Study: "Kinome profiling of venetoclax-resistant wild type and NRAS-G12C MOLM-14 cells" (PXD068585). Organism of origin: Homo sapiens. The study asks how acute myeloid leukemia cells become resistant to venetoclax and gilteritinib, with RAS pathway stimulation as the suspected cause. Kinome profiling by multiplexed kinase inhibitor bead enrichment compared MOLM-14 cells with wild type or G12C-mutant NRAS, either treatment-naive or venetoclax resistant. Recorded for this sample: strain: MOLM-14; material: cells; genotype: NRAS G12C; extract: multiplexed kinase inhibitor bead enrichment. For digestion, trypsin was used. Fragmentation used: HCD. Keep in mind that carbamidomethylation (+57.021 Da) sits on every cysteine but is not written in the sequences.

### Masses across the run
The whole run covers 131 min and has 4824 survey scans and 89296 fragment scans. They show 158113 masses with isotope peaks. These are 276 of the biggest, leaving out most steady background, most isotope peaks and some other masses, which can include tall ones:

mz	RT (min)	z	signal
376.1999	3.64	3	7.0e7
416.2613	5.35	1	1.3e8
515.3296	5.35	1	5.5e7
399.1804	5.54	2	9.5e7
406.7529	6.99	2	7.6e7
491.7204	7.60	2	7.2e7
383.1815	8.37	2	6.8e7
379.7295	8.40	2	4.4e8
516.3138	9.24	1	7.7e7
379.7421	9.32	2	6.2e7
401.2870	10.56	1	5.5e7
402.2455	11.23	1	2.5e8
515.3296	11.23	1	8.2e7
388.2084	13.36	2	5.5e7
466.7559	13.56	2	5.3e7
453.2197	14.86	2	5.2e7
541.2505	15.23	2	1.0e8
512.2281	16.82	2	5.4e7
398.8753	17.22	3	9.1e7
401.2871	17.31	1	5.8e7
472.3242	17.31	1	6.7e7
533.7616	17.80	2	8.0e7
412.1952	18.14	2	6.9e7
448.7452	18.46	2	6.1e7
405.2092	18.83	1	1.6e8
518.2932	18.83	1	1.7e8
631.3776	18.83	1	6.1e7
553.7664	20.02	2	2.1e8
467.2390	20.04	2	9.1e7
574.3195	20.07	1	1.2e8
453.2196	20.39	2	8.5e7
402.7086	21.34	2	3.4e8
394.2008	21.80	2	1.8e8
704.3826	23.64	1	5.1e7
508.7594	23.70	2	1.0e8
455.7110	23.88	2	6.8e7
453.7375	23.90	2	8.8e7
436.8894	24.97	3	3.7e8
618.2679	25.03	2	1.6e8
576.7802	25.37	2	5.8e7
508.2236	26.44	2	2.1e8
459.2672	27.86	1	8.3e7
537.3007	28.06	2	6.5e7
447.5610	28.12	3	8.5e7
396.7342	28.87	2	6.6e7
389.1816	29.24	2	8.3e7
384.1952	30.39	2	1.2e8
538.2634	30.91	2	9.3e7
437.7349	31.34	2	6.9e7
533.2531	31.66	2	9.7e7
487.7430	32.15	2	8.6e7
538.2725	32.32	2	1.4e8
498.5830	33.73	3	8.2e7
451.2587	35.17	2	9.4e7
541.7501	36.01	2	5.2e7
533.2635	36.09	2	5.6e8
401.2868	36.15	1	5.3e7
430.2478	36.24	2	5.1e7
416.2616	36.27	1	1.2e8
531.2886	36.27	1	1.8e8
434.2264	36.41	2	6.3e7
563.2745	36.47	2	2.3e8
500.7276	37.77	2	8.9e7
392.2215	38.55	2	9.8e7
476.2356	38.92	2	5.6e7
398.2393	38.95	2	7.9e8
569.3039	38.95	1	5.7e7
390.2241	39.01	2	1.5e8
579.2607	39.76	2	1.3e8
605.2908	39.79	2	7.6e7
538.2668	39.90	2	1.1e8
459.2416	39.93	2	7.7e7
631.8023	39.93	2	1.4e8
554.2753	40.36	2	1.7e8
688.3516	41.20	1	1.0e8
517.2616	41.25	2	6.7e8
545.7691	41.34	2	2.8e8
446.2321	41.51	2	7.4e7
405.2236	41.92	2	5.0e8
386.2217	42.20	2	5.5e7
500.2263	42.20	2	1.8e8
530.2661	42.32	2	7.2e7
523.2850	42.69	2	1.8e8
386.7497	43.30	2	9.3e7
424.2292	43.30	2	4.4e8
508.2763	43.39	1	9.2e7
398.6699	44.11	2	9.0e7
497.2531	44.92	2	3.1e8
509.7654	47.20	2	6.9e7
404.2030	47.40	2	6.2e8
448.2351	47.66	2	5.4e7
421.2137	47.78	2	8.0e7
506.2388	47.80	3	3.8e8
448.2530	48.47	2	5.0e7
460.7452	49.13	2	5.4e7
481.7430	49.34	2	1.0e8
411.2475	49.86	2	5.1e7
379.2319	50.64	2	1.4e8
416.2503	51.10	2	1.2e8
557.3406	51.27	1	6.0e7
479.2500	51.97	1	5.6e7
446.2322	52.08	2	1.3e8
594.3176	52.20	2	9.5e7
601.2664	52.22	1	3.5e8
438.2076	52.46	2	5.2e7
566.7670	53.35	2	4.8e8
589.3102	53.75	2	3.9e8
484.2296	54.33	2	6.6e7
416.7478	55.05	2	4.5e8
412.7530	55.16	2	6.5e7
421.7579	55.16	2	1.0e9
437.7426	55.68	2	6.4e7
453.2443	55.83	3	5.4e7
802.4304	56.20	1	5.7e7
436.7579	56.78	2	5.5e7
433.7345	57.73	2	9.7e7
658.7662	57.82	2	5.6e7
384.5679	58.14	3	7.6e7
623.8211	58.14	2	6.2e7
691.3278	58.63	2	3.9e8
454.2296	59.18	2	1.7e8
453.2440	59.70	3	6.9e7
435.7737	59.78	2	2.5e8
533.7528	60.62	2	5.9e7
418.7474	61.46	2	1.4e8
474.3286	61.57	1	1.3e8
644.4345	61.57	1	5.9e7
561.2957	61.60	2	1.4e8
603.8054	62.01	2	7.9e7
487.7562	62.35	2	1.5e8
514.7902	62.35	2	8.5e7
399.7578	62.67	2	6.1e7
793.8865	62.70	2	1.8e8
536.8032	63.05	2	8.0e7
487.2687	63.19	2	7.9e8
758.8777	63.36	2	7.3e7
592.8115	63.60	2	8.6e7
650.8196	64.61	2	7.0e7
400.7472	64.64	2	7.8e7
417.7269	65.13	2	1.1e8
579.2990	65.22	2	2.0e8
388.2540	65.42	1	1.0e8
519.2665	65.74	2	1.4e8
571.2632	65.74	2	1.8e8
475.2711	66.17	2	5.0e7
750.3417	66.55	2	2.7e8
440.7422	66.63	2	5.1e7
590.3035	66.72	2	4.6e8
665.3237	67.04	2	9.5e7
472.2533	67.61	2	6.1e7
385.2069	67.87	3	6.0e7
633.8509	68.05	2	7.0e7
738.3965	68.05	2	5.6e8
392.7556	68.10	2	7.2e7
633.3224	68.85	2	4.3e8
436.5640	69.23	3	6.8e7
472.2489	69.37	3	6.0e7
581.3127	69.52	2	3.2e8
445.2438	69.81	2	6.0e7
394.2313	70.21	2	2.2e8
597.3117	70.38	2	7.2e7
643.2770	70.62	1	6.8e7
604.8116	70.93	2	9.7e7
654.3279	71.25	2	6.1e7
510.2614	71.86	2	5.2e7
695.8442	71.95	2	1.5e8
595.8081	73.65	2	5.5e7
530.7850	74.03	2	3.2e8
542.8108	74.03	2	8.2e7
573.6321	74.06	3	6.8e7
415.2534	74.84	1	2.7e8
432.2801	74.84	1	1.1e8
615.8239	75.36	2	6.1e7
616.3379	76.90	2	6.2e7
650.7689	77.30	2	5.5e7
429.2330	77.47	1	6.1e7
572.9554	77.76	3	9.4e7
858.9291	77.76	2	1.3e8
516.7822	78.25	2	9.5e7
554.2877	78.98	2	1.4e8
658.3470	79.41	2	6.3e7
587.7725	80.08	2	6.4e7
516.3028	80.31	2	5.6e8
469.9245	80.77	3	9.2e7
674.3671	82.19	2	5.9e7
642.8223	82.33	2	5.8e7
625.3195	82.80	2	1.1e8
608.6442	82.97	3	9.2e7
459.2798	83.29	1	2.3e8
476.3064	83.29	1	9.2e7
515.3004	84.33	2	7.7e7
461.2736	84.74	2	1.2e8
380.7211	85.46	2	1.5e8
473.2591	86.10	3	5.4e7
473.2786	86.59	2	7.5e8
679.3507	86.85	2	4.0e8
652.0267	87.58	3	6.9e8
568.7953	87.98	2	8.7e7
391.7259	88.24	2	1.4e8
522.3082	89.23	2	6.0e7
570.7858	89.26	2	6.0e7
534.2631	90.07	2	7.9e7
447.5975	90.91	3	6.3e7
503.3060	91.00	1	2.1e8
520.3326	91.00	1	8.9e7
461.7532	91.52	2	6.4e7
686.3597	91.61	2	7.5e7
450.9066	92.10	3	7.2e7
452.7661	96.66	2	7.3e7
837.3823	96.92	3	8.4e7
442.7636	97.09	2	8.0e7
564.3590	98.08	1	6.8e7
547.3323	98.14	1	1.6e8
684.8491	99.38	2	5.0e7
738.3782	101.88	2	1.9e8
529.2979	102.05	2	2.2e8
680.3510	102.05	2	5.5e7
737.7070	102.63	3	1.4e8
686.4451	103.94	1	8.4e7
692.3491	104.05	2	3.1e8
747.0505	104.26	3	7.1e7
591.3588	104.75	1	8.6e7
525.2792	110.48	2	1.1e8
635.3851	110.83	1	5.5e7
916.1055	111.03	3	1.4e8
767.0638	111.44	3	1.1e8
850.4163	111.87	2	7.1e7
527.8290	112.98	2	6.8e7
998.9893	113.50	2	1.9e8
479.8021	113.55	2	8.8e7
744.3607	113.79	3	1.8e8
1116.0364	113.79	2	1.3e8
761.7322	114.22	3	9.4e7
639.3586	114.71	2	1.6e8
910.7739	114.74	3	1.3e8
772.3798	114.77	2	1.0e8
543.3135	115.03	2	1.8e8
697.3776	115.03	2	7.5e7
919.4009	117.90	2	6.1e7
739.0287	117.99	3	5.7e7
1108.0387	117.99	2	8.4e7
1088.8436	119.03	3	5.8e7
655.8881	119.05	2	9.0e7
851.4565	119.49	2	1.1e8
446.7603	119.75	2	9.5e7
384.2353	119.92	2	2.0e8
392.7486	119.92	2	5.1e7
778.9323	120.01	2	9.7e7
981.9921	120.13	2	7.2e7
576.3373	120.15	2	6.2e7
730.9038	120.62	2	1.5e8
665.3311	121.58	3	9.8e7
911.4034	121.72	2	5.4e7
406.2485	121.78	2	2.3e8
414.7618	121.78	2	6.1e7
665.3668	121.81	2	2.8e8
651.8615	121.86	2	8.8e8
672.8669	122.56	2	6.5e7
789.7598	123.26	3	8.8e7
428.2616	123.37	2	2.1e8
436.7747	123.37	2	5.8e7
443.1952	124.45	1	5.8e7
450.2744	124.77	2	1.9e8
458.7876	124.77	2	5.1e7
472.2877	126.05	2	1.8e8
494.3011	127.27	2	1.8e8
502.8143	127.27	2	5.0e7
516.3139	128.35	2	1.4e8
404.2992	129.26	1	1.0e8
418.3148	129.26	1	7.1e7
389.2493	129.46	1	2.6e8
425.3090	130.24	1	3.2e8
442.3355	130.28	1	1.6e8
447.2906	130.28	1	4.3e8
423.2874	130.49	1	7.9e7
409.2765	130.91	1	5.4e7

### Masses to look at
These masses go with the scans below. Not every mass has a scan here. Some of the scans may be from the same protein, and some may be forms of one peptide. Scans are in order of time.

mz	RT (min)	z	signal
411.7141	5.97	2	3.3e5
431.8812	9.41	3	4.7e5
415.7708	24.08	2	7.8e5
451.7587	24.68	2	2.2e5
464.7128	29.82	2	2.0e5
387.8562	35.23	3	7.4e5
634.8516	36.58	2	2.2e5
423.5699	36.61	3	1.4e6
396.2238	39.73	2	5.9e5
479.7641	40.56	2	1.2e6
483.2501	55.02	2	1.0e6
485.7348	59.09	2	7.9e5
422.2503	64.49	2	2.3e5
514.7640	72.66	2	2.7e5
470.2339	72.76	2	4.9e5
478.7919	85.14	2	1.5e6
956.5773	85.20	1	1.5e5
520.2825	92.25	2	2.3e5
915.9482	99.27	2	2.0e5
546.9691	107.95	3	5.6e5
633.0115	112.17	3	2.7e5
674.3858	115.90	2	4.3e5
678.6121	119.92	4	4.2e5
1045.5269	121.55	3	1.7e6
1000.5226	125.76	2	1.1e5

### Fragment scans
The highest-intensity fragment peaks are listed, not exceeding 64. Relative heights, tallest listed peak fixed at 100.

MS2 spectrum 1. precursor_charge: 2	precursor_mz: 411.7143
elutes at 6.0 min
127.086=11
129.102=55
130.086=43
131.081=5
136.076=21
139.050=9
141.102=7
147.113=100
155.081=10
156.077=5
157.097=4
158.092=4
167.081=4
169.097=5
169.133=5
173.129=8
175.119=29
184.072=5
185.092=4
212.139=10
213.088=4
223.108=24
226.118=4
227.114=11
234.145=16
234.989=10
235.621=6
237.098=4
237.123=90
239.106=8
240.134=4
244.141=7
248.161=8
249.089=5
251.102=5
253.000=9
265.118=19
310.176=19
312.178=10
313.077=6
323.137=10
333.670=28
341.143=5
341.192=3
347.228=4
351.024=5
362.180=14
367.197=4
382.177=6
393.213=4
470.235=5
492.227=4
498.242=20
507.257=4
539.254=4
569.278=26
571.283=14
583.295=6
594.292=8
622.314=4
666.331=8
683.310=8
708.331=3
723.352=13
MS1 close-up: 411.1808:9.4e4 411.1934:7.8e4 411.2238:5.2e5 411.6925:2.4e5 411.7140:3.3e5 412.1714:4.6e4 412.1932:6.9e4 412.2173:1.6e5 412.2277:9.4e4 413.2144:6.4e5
Proposed peptides: {"VGPAGEHR": 0.99}
Protein: Tyrosine-protein kinase JAK3 (JAK3, P52333)
Ion assignments: 129.102 -> a2; 175.119 -> y1; 333.670 -> y6(2+); 569.278 -> y5; 498.242 -> y4; 362.180 -> y7(2+); 723.352 -> y7; 312.178 -> y2; 666.331 -> y6; 157.097 -> b2; 226.118 -> internal GPA; 158.092 -> y1-17

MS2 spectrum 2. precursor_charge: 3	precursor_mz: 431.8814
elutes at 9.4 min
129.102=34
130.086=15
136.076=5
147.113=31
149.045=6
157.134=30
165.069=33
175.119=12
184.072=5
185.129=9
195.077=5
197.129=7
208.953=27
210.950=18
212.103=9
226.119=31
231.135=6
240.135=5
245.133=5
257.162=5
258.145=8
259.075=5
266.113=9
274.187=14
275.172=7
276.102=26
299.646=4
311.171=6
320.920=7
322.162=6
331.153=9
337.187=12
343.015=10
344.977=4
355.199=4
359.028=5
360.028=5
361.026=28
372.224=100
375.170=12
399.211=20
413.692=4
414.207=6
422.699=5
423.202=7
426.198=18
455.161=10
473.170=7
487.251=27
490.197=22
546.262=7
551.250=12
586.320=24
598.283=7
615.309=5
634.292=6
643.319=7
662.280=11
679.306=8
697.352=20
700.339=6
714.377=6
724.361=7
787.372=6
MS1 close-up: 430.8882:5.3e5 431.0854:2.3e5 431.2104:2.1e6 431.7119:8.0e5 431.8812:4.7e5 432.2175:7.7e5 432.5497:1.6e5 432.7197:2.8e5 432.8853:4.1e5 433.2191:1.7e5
Proposed peptides: {"QLQHSGPDQQR": 0.90}
Protein: Tyrosine-protein kinase JAK3 (JAK3, P52333)
Ion assignments: 175.119 -> y1; 546.262 -> y4; 423.202 -> b8-18(2+); 643.319 -> y5; 414.207 -> y3-17; 787.372 -> y7; 322.162 -> y5(2+); 700.339 -> y6; 634.292 -> b6-17; 245.133 -> b4-18(2+)
Probable co-eluting peptide: M[Oxidation]QVDPQK, charge 2, m/z 431.21; its peaks: 147.113 -> y1; 275.172 -> y2; 276.102 -> b2; 372.224 -> y3; 375.170 -> b3; 487.251 -> y4; 490.197 -> b4; 586.320 -> y5; 714.377 -> y6

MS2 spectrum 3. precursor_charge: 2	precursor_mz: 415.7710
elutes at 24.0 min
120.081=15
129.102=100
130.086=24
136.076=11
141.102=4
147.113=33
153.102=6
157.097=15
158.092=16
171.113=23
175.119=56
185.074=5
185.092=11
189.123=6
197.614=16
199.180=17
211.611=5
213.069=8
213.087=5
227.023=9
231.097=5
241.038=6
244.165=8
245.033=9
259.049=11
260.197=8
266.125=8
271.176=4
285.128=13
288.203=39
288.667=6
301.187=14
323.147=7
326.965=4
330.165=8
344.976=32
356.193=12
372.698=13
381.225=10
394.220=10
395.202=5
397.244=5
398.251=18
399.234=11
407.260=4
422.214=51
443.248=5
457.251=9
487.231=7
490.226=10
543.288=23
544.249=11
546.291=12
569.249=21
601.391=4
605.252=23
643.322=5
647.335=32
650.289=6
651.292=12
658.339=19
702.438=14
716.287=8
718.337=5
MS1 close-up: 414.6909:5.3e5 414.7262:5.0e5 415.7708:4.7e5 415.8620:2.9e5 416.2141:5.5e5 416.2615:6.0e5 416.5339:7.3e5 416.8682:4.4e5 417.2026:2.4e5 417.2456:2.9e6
Proposed peptides: {"KTEVLLK": 0.90}
Protein: Tyrosine-protein kinase JAK3 (JAK3, P52333)
Ion assignments: 129.102 -> y1-18; 147.113 -> y1; 130.086 -> y1-17; 702.438 -> y6; 260.197 -> y2; 407.260 -> prec-17(2+); 601.391 -> y5

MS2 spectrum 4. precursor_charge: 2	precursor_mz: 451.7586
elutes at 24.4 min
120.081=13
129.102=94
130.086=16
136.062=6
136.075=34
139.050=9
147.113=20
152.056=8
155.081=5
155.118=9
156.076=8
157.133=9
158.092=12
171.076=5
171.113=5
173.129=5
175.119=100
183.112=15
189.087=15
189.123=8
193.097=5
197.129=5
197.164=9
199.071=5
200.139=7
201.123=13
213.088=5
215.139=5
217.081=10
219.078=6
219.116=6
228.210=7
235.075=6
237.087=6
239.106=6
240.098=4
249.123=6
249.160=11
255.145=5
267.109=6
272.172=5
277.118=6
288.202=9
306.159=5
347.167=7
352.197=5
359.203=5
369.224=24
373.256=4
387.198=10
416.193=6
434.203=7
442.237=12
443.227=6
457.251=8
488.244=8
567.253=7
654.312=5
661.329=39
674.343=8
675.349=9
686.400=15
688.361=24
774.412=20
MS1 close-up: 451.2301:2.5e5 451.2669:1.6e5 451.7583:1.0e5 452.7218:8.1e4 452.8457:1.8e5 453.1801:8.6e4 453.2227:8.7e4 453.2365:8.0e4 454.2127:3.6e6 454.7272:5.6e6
Proposed peptides: {"KIYEPPR": 0.95}
Protein: Diphthine methyl ester synthase (DPH5, Q9H2P9)
Ion assignments: 175.119 -> y1; 661.329 -> y5; 136.075 -> immonium Y; 369.224 -> y3; 774.412 -> y6; 158.092 -> y1-17; 255.145 -> y2-17; 352.197 -> y3-17; 272.172 -> y2

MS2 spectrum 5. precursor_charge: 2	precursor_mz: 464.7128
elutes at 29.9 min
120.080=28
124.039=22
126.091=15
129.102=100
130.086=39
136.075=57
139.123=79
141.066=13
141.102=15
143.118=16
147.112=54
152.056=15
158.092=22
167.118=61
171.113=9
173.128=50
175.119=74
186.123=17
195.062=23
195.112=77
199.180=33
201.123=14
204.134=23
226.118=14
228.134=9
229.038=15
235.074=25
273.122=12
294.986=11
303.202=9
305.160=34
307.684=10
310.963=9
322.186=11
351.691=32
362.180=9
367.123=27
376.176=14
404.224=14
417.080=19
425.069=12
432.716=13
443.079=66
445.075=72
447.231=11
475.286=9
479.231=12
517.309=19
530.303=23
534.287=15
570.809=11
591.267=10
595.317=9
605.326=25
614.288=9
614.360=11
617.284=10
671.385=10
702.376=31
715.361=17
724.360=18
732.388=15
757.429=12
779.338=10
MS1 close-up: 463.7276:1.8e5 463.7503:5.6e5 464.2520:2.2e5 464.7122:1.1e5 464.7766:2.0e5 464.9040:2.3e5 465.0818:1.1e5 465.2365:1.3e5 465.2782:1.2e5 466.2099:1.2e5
Proposed peptides: {"GM[Oxidation]EYLGSR": 0.90}
Protein: Tyrosine-protein kinase JAK3 (JAK3, P52333)
Ion assignments: 175.119 -> y1; 136.075 -> immonium Y; 158.092 -> y1-17; 724.360 -> y6; 432.716 -> prec-64(2+); 141.066 -> b2-64; 595.317 -> y5

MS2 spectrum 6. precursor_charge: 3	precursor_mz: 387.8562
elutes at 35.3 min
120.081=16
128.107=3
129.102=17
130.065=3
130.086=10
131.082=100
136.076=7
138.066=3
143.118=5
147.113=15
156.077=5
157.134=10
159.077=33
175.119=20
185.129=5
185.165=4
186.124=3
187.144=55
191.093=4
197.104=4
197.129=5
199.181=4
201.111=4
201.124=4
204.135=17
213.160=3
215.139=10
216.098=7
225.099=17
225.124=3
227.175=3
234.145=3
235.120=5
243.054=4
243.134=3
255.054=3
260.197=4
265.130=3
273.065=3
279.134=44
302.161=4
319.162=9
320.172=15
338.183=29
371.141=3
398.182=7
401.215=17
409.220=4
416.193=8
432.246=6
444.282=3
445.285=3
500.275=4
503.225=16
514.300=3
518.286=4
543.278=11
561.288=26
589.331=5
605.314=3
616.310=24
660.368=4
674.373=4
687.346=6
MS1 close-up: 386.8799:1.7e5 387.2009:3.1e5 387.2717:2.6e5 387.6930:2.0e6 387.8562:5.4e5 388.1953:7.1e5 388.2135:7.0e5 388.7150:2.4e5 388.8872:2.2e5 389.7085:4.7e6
Proposed peptides: {"GTHNFSEELK": 0.55}
Protein: Interleukin-1 receptor-associated kinase 1 (IRAK1, P51617), if the peptide is right
Ion assignments: 131.082 -> a2; 159.077 -> b2; 129.102 -> y1-18; 120.081 -> immonium F; 147.113 -> y1; 130.086 -> y1-17; 518.286 -> y4; 260.197 -> y2; 500.275 -> y4-18; 605.314 -> y5

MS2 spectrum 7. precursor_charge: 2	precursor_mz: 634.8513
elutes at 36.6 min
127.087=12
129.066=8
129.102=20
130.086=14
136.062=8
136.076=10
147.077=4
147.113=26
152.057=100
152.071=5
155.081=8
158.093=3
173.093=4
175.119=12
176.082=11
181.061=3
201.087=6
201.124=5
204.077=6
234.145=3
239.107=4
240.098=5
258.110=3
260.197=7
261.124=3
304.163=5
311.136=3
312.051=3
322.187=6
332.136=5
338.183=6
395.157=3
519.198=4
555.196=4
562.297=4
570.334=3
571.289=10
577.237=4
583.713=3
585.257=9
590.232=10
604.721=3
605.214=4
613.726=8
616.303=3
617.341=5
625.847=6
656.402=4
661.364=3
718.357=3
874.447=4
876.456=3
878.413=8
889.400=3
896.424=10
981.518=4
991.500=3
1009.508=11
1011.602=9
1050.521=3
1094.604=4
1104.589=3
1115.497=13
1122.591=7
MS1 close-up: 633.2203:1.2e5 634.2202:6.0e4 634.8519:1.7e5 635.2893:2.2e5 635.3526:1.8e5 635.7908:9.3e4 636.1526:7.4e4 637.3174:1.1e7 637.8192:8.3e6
Proposed peptides: {"EQAQRPGELLK": 0.99}
Protein: Tyrosine-protein kinase JAK3 (JAK3, P52333)
Ion assignments: 147.113 -> y1; 129.102 -> y1-18; 130.086 -> y1-17; 1009.508 -> b9; 896.424 -> b8; 1011.602 -> y9; 878.413 -> b8-18; 1122.591 -> b10; 260.197 -> y2; 625.847 -> prec-18(2+); 240.098 -> b2-18; 1094.604 -> a10; 981.518 -> a9; 656.402 -> y6; 311.136 -> b3-18; 570.334 -> y10(2+); 258.110 -> b2; 991.500 -> b9-18; 1104.589 -> b10-18

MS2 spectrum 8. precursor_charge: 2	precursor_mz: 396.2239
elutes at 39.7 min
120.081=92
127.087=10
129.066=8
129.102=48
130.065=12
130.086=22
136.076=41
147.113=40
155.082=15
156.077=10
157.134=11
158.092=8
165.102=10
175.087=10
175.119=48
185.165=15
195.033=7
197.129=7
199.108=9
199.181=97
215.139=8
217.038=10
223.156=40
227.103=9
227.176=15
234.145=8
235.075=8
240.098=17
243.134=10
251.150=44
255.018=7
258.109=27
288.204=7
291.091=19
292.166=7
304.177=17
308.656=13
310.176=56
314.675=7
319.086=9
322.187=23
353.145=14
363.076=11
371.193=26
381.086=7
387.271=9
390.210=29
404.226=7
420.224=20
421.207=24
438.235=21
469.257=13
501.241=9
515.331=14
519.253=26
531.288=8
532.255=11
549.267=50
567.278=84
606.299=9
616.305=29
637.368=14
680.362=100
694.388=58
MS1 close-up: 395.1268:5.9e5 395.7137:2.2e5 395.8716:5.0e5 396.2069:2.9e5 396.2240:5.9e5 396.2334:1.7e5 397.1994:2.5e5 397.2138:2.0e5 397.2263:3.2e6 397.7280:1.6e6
Proposed peptides: {"PGSYVLR": 0.70}
Protein: Tyrosine-protein kinase JAK3 (JAK3, P52333), if the peptide is right
Ion assignments: 694.388 -> y6; 175.119 -> y1; 136.076 -> immonium Y; 155.082 -> b2; 637.368 -> y5; 127.087 -> a2; 387.271 -> y3; 158.092 -> y1-17; 288.204 -> y2

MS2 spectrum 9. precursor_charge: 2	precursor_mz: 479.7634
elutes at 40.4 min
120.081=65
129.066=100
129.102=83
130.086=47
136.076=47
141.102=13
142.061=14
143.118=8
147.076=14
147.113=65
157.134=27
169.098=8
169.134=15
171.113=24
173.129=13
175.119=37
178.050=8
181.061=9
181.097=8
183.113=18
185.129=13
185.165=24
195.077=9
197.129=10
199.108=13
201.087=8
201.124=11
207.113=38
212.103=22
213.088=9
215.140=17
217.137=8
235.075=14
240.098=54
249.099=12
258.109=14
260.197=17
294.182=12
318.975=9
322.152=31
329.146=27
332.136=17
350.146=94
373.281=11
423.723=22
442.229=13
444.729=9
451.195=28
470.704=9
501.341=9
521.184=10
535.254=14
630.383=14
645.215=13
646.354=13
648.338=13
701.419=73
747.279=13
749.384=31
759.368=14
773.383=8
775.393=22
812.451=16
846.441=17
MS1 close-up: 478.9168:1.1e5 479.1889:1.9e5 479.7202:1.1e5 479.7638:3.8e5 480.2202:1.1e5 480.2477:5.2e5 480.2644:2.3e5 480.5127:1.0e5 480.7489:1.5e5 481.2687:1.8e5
Proposed peptides: {"EQAEIQIK": 0.95}
Protein: Centromere protein F (CENPF, P49454)
Ion assignments: 129.102 -> y1-18; 701.419 -> y6; 147.113 -> y1; 240.098 -> b2-18; 130.086 -> y1-17; 329.146 -> b3; 260.197 -> y2; 812.451 -> y7-17; 630.383 -> y5; 258.109 -> b2; 442.229 -> internal QAEI; 501.341 -> y4

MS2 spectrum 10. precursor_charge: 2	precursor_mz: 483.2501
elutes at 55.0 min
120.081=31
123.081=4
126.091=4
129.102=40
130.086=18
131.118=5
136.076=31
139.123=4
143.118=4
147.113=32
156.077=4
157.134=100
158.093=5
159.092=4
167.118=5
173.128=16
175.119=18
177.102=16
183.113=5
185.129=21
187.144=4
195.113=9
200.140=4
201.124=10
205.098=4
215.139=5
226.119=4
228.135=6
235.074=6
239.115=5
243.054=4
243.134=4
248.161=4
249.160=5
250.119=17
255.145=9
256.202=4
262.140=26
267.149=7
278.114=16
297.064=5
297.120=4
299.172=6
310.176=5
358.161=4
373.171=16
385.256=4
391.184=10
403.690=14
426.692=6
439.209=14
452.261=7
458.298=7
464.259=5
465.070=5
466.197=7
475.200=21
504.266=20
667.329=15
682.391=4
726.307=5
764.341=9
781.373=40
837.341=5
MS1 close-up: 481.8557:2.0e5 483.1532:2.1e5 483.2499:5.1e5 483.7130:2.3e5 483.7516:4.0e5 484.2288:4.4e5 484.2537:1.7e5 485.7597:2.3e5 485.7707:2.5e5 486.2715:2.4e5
Proposed peptides: {"ALNYLEDK": 0.99}
Protein: Tyrosine-protein kinase JAK3 (JAK3, P52333)
Ion assignments: 157.134 -> a2; 129.102 -> y1-18; 781.373 -> y6; 147.113 -> y1; 136.076 -> immonium Y; 262.140 -> y2; 185.129 -> b2; 504.266 -> y4; 130.086 -> y1-17; 250.119 -> internal NY-28; 373.171 -> y3-18; 278.114 -> internal NY; 667.329 -> y5; 391.184 -> y3; 764.341 -> y6-17; 299.172 -> b3; 228.135 -> internal LN; 215.139 -> internal LE-28; 167.118 -> b2-18; 358.161 -> internal LED; 200.140 -> internal LN-28; 243.134 -> internal LE

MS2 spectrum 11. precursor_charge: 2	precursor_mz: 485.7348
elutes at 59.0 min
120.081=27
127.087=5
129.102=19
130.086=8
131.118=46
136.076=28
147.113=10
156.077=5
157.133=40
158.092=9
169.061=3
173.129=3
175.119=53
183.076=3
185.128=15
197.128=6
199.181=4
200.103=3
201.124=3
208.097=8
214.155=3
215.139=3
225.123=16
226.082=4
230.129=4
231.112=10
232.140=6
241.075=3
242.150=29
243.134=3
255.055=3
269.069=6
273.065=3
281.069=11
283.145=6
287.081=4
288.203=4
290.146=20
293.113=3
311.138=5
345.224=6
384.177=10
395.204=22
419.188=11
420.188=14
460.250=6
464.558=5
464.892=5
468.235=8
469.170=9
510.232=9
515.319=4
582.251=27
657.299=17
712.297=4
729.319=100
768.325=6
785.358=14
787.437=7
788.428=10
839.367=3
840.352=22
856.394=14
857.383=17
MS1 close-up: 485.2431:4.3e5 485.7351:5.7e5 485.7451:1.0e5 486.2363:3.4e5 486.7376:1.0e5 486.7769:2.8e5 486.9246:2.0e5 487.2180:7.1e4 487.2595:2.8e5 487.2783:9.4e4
Proposed peptides: {"LQFYEDR": 0.99}
Protein: Tyrosine-protein kinase JAK3 (JAK3, P52333) (or a close relative)
Ion assignments: 729.319 -> y5; 175.119 -> y1; 242.150 -> b2; 136.076 -> immonium Y; 120.081 -> immonium F; 582.251 -> y4; 840.352 -> y6-17; 290.146 -> y2; 857.383 -> y6; 225.123 -> b2-17; 420.188 -> y6-18(2+); 419.188 -> y3; 158.092 -> y1-17; 283.145 -> internal FY-28; 311.138 -> internal FY; 712.297 -> y5-17; 293.113 -> internal YE; 839.367 -> y6-18; 214.155 -> a2
Probable co-eluting peptide: LAQFDYGR, charge 2, m/z 485.24; its peaks: 185.128 -> b2; 232.140 -> y2; 395.204 -> y3; 510.232 -> y4; 657.299 -> y5; 785.358 -> y6; 856.394 -> y7

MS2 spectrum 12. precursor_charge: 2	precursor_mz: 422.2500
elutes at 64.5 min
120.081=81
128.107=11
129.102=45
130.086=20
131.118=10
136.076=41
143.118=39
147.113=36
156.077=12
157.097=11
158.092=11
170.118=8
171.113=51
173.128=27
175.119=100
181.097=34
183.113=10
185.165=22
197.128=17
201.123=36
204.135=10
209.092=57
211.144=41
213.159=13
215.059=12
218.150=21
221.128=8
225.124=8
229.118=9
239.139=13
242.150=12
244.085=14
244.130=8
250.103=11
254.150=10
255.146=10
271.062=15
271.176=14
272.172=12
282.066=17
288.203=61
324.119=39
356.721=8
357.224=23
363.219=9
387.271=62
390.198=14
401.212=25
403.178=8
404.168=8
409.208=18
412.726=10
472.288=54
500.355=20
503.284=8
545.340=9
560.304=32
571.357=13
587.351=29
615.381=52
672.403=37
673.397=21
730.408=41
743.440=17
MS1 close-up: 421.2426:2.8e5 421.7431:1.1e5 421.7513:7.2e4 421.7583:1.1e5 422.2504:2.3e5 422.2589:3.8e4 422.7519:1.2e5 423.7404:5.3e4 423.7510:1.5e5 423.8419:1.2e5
Proposed peptides: {"IGLGLGDAK": 0.99}
Protein: Diphthine methyl ester synthase (DPH5, Q9H2P9)
Ion assignments: 171.113 -> b2; 129.102 -> y1-18; 730.408 -> y8; 143.118 -> a2; 147.113 -> y1; 201.123 -> y2-17; 560.304 -> y6; 218.150 -> y2; 130.086 -> y1-17; 390.198 -> y4; 503.284 -> y5

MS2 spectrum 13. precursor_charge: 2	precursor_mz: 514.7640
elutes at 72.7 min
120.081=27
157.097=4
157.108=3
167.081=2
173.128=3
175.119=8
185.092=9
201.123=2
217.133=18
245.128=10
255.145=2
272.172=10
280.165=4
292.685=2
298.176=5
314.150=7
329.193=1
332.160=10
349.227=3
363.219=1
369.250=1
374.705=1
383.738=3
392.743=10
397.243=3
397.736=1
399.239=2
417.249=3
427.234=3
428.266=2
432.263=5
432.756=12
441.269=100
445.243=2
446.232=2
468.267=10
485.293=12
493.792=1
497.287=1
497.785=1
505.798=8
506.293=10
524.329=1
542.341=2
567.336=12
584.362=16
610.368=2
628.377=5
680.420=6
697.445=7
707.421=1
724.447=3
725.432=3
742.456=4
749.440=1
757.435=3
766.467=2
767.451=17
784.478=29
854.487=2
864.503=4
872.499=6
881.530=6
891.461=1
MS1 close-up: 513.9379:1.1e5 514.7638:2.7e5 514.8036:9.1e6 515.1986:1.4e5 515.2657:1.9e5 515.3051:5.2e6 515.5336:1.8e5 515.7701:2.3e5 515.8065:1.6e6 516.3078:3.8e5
Proposed peptides: {"FPSIM[Oxidation]VYR": 0.90}
Protein: Protein sel-1 homolog 3 (SEL1L3, Q68CR1)
Ion assignments: 120.081 -> immonium F; 217.133 -> a2; 332.160 -> b3; 245.128 -> b2; 175.119 -> y1; 314.150 -> b3-18; 417.249 -> a4; 157.108 -> y1-18; 427.234 -> b4-18; 445.243 -> b4

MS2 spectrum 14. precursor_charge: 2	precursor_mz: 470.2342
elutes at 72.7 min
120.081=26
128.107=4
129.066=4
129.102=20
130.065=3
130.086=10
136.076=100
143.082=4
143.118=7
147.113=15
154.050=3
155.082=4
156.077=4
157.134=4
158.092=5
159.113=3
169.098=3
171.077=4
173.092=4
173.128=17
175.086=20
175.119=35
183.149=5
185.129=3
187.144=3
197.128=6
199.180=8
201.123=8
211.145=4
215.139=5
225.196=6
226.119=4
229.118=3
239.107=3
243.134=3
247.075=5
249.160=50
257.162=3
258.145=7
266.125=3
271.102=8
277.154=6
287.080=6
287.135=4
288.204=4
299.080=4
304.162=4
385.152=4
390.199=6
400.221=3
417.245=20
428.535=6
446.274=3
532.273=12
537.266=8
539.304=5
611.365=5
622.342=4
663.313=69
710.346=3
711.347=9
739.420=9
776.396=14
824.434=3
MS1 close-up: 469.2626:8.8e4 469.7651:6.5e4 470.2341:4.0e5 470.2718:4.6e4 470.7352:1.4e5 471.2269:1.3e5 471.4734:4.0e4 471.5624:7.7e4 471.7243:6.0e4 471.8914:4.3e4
Proposed peptides: {"YIMDLER": 0.99}
Protein: Tyrosine-protein kinase JAK3 (JAK3, P52333)
Ion assignments: 136.076 -> immonium Y; 663.313 -> y5; 249.160 -> a2; 175.119 -> y1; 417.245 -> y3; 776.396 -> y6; 532.273 -> y4; 201.123 -> internal DL-28; 277.154 -> b2; 158.092 -> y1-17; 215.139 -> internal LE-28; 247.075 -> internal MD; 304.162 -> y2; 287.135 -> y2-17; 243.134 -> internal LE; 229.118 -> internal DL; 400.221 -> y3-17

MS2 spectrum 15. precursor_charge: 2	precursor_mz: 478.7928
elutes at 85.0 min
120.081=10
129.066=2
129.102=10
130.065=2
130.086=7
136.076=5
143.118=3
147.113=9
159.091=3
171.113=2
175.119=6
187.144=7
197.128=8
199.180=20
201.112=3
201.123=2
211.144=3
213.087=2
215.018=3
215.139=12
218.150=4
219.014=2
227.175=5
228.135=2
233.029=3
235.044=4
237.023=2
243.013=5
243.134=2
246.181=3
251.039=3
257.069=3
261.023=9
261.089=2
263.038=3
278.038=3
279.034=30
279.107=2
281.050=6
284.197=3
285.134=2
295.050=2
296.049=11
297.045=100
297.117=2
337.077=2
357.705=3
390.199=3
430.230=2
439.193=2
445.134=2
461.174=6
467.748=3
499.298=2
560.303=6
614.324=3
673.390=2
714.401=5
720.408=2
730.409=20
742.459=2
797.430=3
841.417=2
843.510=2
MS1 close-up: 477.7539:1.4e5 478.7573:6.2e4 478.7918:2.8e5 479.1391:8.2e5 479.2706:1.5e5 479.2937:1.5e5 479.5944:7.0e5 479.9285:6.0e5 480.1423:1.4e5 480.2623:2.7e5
Compared with scan 12, this peptide measures about 113.09 Da heavier. The peaks in common include that scan's y1, y2, y4, y6 and y8. Moved by the same mass: scan 12's b2 to 284.197 (b3 here).
Proposed peptides: {"LIGLGLGDAK": 0.99}
Protein: Diphthine methyl ester synthase (DPH5, Q9H2P9)
Ion assignments: 730.409 -> y8; 199.180 -> a2; 129.102 -> y1-18; 147.113 -> y1; 130.086 -> y1-17; 560.303 -> y6; 227.175 -> b2; 218.150 -> y2; 390.199 -> y4; 284.197 -> b3; 201.123 -> y2-17; 228.135 -> internal GLG; 673.390 -> y7

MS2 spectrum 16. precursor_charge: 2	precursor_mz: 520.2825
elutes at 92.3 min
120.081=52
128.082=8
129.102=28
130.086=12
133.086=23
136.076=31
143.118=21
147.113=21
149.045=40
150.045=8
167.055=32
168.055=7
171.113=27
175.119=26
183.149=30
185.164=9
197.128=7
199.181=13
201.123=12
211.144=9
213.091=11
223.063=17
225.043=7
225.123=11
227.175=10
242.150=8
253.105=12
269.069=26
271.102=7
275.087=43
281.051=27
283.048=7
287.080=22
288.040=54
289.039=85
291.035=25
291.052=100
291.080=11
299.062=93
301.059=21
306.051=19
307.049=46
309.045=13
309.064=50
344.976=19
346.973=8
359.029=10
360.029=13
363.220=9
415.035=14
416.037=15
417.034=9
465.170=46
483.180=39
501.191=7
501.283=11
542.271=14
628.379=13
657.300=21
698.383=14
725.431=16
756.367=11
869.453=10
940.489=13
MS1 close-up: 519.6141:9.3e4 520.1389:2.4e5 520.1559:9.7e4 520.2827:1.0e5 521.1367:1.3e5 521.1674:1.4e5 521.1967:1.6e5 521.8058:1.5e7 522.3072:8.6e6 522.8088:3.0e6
Proposed peptides: {"VALVDGYFR": 0.95}
Protein: Tyrosine-protein kinase JAK3 (JAK3, P52333)
Ion assignments: 120.081 -> immonium F; 136.076 -> immonium Y; 171.113 -> b2; 175.119 -> y1; 657.300 -> y5; 143.118 -> a2; 542.271 -> y4; 940.489 -> y8; 756.367 -> y6; 869.453 -> y7

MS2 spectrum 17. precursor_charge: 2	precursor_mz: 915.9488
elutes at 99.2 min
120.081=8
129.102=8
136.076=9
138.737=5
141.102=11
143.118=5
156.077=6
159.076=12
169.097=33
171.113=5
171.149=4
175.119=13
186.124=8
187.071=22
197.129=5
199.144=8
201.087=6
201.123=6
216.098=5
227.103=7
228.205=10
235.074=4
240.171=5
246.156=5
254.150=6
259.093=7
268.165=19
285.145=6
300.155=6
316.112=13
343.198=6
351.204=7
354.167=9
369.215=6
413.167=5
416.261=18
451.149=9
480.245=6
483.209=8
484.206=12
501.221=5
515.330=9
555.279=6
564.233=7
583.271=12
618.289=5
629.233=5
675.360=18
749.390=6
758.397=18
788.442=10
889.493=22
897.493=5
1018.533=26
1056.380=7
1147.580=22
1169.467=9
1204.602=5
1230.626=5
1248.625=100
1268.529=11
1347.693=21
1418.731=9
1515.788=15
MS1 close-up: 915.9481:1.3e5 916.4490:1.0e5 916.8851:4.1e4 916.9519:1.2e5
Proposed peptides: {"GEEPAVTEETLCVGLAR": 0.99}
Protein: Diphthine methyl ester synthase (DPH5, Q9H2P9)
Ion assignments: 1248.625 -> y11; 169.097 -> internal PA; 1018.533 -> y9; 1147.580 -> y10; 889.493 -> y8; 187.071 -> b2; 1347.693 -> y12; 268.165 -> internal PAV; 416.261 -> y4; 758.397 -> y14(2+); 675.360 -> y6; 1515.788 -> y14; 316.112 -> b3; 175.119 -> y1; 159.076 -> a2; 583.271 -> b6; 484.206 -> b5; 141.102 -> internal PA-28; 788.442 -> y7; 1418.731 -> y13; 515.330 -> y5; 227.103 -> internal EP; 259.093 -> internal EE; 369.215 -> internal PAVT; 749.390 -> y14-18(2+); 555.279 -> a6; 201.123 -> internal VT; 246.156 -> y2; 143.118 -> internal AV-28; 1230.626 -> y11-18; 171.113 -> internal AV; 413.167 -> b4

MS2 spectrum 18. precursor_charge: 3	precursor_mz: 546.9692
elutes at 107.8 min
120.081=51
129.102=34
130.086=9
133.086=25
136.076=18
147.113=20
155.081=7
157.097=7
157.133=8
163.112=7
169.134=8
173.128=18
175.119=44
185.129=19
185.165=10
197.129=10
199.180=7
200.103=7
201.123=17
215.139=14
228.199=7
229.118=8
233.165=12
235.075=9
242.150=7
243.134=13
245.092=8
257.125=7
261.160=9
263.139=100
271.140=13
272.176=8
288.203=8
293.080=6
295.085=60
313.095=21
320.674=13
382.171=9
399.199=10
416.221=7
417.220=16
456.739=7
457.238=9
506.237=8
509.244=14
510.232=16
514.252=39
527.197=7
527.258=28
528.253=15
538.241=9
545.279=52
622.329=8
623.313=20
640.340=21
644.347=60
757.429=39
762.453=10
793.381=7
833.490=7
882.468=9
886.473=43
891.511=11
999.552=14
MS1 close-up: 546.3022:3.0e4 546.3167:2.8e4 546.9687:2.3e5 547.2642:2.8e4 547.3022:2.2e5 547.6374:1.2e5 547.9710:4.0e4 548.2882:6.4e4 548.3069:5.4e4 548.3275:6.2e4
Proposed peptides: {"QAAQQLLEIVQNQR": 0.99}
Protein: Diphthine methyl ester synthase (DPH5, Q9H2P9)
Ion assignments: 644.347 -> y5; 545.279 -> y4; 175.119 -> y1; 886.473 -> y7; 757.429 -> y6; 527.258 -> b5; 640.340 -> b6; 623.313 -> b6-17; 417.220 -> y3; 510.232 -> b5-17; 528.253 -> y4-17; 999.552 -> y8; 509.244 -> b5-18; 271.140 -> b3; 399.199 -> b4; 382.171 -> b4-17; 882.468 -> b8; 622.329 -> b6-18; 200.103 -> b2

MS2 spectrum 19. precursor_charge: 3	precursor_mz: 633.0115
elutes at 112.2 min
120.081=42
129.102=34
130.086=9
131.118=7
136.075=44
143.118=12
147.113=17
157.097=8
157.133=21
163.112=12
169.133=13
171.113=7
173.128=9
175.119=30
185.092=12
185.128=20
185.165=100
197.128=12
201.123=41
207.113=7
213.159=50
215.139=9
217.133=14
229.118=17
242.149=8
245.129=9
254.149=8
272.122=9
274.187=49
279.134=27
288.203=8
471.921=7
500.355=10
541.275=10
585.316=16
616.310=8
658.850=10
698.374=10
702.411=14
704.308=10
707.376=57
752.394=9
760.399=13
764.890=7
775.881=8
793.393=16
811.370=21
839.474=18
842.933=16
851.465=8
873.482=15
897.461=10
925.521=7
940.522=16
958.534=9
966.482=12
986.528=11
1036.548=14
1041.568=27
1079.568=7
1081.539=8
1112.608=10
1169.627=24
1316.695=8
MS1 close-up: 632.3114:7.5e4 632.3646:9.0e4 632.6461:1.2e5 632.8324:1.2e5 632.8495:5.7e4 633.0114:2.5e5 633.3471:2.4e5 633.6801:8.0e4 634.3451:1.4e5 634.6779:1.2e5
Proposed peptides: {"LVVGDPFGATTHSDLVLR": 0.99}
Protein: Diphthine methyl ester synthase (DPH5, Q9H2P9)
Ion assignments: 185.165 -> a2; 707.376 -> y13(2+); 213.159 -> b2; 120.081 -> immonium F; 201.123 -> internal DL-28; 129.102 -> internal VG-28; 175.119 -> y1; 1041.568 -> y9; 1169.627 -> y11; 839.474 -> y7; 229.118 -> internal DL; 842.933 -> y16(2+); 585.316 -> y11(2+); 940.522 -> y8; 702.411 -> y6; 217.133 -> internal PF-28; 698.374 -> y13-18(2+); 658.850 -> y12(2+); 1112.608 -> y10; 500.355 -> y4; 245.129 -> internal PF; 272.122 -> internal VGD; 157.097 -> internal VG; 1316.695 -> y12; 288.203 -> y2; 764.890 -> y14(2+)

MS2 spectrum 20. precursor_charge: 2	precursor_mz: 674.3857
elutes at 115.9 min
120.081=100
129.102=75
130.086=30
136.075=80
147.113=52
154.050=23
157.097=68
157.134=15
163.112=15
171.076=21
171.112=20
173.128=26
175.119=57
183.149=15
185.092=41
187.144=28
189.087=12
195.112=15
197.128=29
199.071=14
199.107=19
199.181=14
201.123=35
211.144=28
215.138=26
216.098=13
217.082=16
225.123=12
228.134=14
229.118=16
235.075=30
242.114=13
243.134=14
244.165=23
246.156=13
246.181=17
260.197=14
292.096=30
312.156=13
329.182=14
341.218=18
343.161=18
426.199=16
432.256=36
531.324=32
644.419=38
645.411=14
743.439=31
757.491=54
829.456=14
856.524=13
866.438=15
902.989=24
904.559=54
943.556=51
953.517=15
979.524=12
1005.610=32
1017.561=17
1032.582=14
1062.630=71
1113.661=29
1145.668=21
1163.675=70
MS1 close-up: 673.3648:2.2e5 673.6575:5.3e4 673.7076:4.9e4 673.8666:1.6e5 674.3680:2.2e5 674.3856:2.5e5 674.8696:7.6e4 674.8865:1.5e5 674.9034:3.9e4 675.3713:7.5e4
Proposed peptides: {"SPTGTFLLVGLSR": 0.99}
Protein: Tyrosine-protein kinase JAK3 (JAK3, P52333)
Ion assignments: 120.081 -> immonium F; 1062.630 -> y10; 1163.675 -> y11; 157.097 -> a2; 175.119 -> y1; 757.491 -> y7; 904.559 -> y8; 185.092 -> b2; 432.256 -> y4; 531.324 -> y5; 1005.610 -> y9; 1145.668 -> y11-18; 343.161 -> b4; 426.199 -> b5-18

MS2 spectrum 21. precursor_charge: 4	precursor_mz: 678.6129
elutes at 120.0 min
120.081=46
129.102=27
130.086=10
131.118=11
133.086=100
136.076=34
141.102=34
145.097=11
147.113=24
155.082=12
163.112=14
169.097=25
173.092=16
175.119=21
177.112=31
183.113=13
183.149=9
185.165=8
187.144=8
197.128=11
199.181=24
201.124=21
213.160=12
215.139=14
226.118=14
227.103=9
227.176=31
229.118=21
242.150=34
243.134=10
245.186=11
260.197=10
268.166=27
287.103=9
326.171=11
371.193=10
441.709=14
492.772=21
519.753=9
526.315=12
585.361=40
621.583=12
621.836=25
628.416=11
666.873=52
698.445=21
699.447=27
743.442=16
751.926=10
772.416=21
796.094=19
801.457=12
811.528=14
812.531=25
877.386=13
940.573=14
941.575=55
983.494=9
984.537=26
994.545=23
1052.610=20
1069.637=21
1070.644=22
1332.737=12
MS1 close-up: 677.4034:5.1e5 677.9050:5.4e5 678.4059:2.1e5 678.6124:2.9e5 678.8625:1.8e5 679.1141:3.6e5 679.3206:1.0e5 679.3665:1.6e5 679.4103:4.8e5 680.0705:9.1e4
Proposed peptides: {"LDPAGAAETFHVGLPGALGGHDGLGLLR": 0.90}
Protein: Tyrosine-protein kinase JAK3 (JAK3, P52333)
Ion assignments: 666.873 -> y14(2+); 120.081 -> immonium F; 242.150 -> internal GAL; 268.166 -> internal GLP; 621.836 -> y26(4+) iso1; 994.545 -> y10; 772.416 -> y24(3+); 175.119 -> y1; 229.118 -> b2; 201.124 -> a2; 796.094 -> y25(3+); 743.442 -> y7; 226.118 -> internal PAG; 621.583 -> y26(4+); 1332.737 -> y14; 801.457 -> y17(2+); 326.171 -> b3; 628.416 -> y6; 751.926 -> y16(2+)
Probable co-eluting peptide: ATLQEILPEVLK, charge 2, m/z 677.40; its peaks: 147.113 -> y1; 173.092 -> b2; 260.197 -> y2; 585.361 -> y5; 698.445 -> y6; 811.528 -> y7; 940.573 -> y8

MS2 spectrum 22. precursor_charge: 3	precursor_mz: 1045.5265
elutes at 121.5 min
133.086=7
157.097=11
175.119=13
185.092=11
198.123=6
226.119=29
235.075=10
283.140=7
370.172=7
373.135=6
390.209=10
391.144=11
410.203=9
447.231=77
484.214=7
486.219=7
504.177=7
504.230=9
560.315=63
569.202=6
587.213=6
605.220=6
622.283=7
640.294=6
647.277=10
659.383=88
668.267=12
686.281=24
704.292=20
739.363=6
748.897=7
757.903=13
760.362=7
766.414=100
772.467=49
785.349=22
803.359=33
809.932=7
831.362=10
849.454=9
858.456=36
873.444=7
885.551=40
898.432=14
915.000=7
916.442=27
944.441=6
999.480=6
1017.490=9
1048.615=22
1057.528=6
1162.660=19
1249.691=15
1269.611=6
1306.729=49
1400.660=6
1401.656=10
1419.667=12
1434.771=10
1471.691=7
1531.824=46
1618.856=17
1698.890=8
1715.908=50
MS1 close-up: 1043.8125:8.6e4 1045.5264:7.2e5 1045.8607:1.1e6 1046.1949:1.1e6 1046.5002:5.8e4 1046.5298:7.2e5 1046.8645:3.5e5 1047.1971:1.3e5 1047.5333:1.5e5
Proposed peptides: no confident match

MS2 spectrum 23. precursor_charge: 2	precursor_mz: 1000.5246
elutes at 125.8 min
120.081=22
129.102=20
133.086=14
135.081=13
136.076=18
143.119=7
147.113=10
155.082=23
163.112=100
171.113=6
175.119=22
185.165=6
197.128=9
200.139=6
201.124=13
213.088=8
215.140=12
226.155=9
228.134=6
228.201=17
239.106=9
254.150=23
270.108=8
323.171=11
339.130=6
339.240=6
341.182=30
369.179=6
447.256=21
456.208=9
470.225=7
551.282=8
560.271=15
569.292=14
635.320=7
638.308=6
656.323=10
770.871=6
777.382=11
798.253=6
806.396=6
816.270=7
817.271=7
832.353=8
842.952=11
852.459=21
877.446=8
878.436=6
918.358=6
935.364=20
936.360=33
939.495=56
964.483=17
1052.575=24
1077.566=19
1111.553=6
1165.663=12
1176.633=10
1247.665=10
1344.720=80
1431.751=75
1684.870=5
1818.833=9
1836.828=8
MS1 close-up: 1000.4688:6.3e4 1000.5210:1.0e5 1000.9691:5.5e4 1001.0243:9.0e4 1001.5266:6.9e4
Proposed peptides: {"LSDPGVSPAVLSLEMLTDR": 0.99}
Protein: Tyrosine-protein kinase JAK3 (JAK3, P52333)
Ion assignments: 1344.720 -> y12; 1431.751 -> y13; 341.182 -> internal PGVS; 254.150 -> internal PGV; 175.119 -> y1; 1077.566 -> y9; 964.483 -> y8; 569.292 -> b6; 201.124 -> b2; 842.952 -> y16(2+); 656.323 -> b7; 1176.633 -> y10; 1247.665 -> y11; 270.108 -> internal DPG; 551.282 -> b6-18; 877.446 -> y7; 635.320 -> y5; 470.225 -> b5; 806.396 -> b9-18; 369.179 -> internal DPGV; 638.308 -> b7-18

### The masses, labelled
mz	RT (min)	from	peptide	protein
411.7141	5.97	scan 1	VGPAGEHR	JAK3
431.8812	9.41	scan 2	QLQHSGPDQQR	JAK3
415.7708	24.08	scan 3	KTEVLLK	JAK3
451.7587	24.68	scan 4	KIYEPPR	DPH5
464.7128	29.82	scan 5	GM[Oxidation]EYLGSR	JAK3
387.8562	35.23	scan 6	GTHNFSEELK (uncertain)	IRAK1, if the peptide is right
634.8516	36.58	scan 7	EQAQRPGELLK	JAK3
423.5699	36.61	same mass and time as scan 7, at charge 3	EQAQRPGELLK	JAK3
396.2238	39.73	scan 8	PGSYVLR (uncertain)	JAK3, if the peptide is right
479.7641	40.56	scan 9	EQAEIQIK	CENPF
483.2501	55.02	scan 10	ALNYLEDK	JAK3
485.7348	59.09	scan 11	LQFYEDR	JAK3 (or a close relative)
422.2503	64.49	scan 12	IGLGLGDAK	DPH5
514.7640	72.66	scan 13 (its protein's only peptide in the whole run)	FPSIM[Oxidation]VYR	SEL1L3 (rests on one peptide)
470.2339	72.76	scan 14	YIMDLER	JAK3
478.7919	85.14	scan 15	LIGLGLGDAK	DPH5
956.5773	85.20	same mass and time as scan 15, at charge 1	LIGLGLGDAK	DPH5
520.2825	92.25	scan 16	VALVDGYFR	JAK3
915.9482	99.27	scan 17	GEEPAVTEETLCVGLAR	DPH5
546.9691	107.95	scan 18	QAAQQLLEIVQNQR	DPH5
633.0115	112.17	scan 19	LVVGDPFGATTHSDLVLR	DPH5
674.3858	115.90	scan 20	SPTGTFLLVGLSR	JAK3
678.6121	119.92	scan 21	LDPAGAAETFHVGLPGALGGHDGLGLLR	JAK3
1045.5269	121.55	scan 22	no label	-
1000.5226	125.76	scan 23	LSDPGVSPAVLSLEMLTDR	JAK3

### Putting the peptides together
- Scans 1, 2, 3, 5, 7, 10, 11, 14, 16, 20, 21 and 23: 12 peptides of Tyrosine-protein kinase JAK3 (JAK3, P52333). These scans cover residues 176-186, 238-272, 309-316, 342-350, 433-445, 550-556, 634-641, 669-687, 735-741, 856-866 and 936-943 of its 1124 residues. 1 of the peptides could also come from a close relative. Scan 8 may belong here too.
- Scans 4, 12, 15, 17, 18 and 19: 6 peptides of Diphthine methyl ester synthase (DPH5, Q9H2P9). These scans cover residues 4-13, 80-97, 180-186, 192-205 and 208-224 of its 285 residues.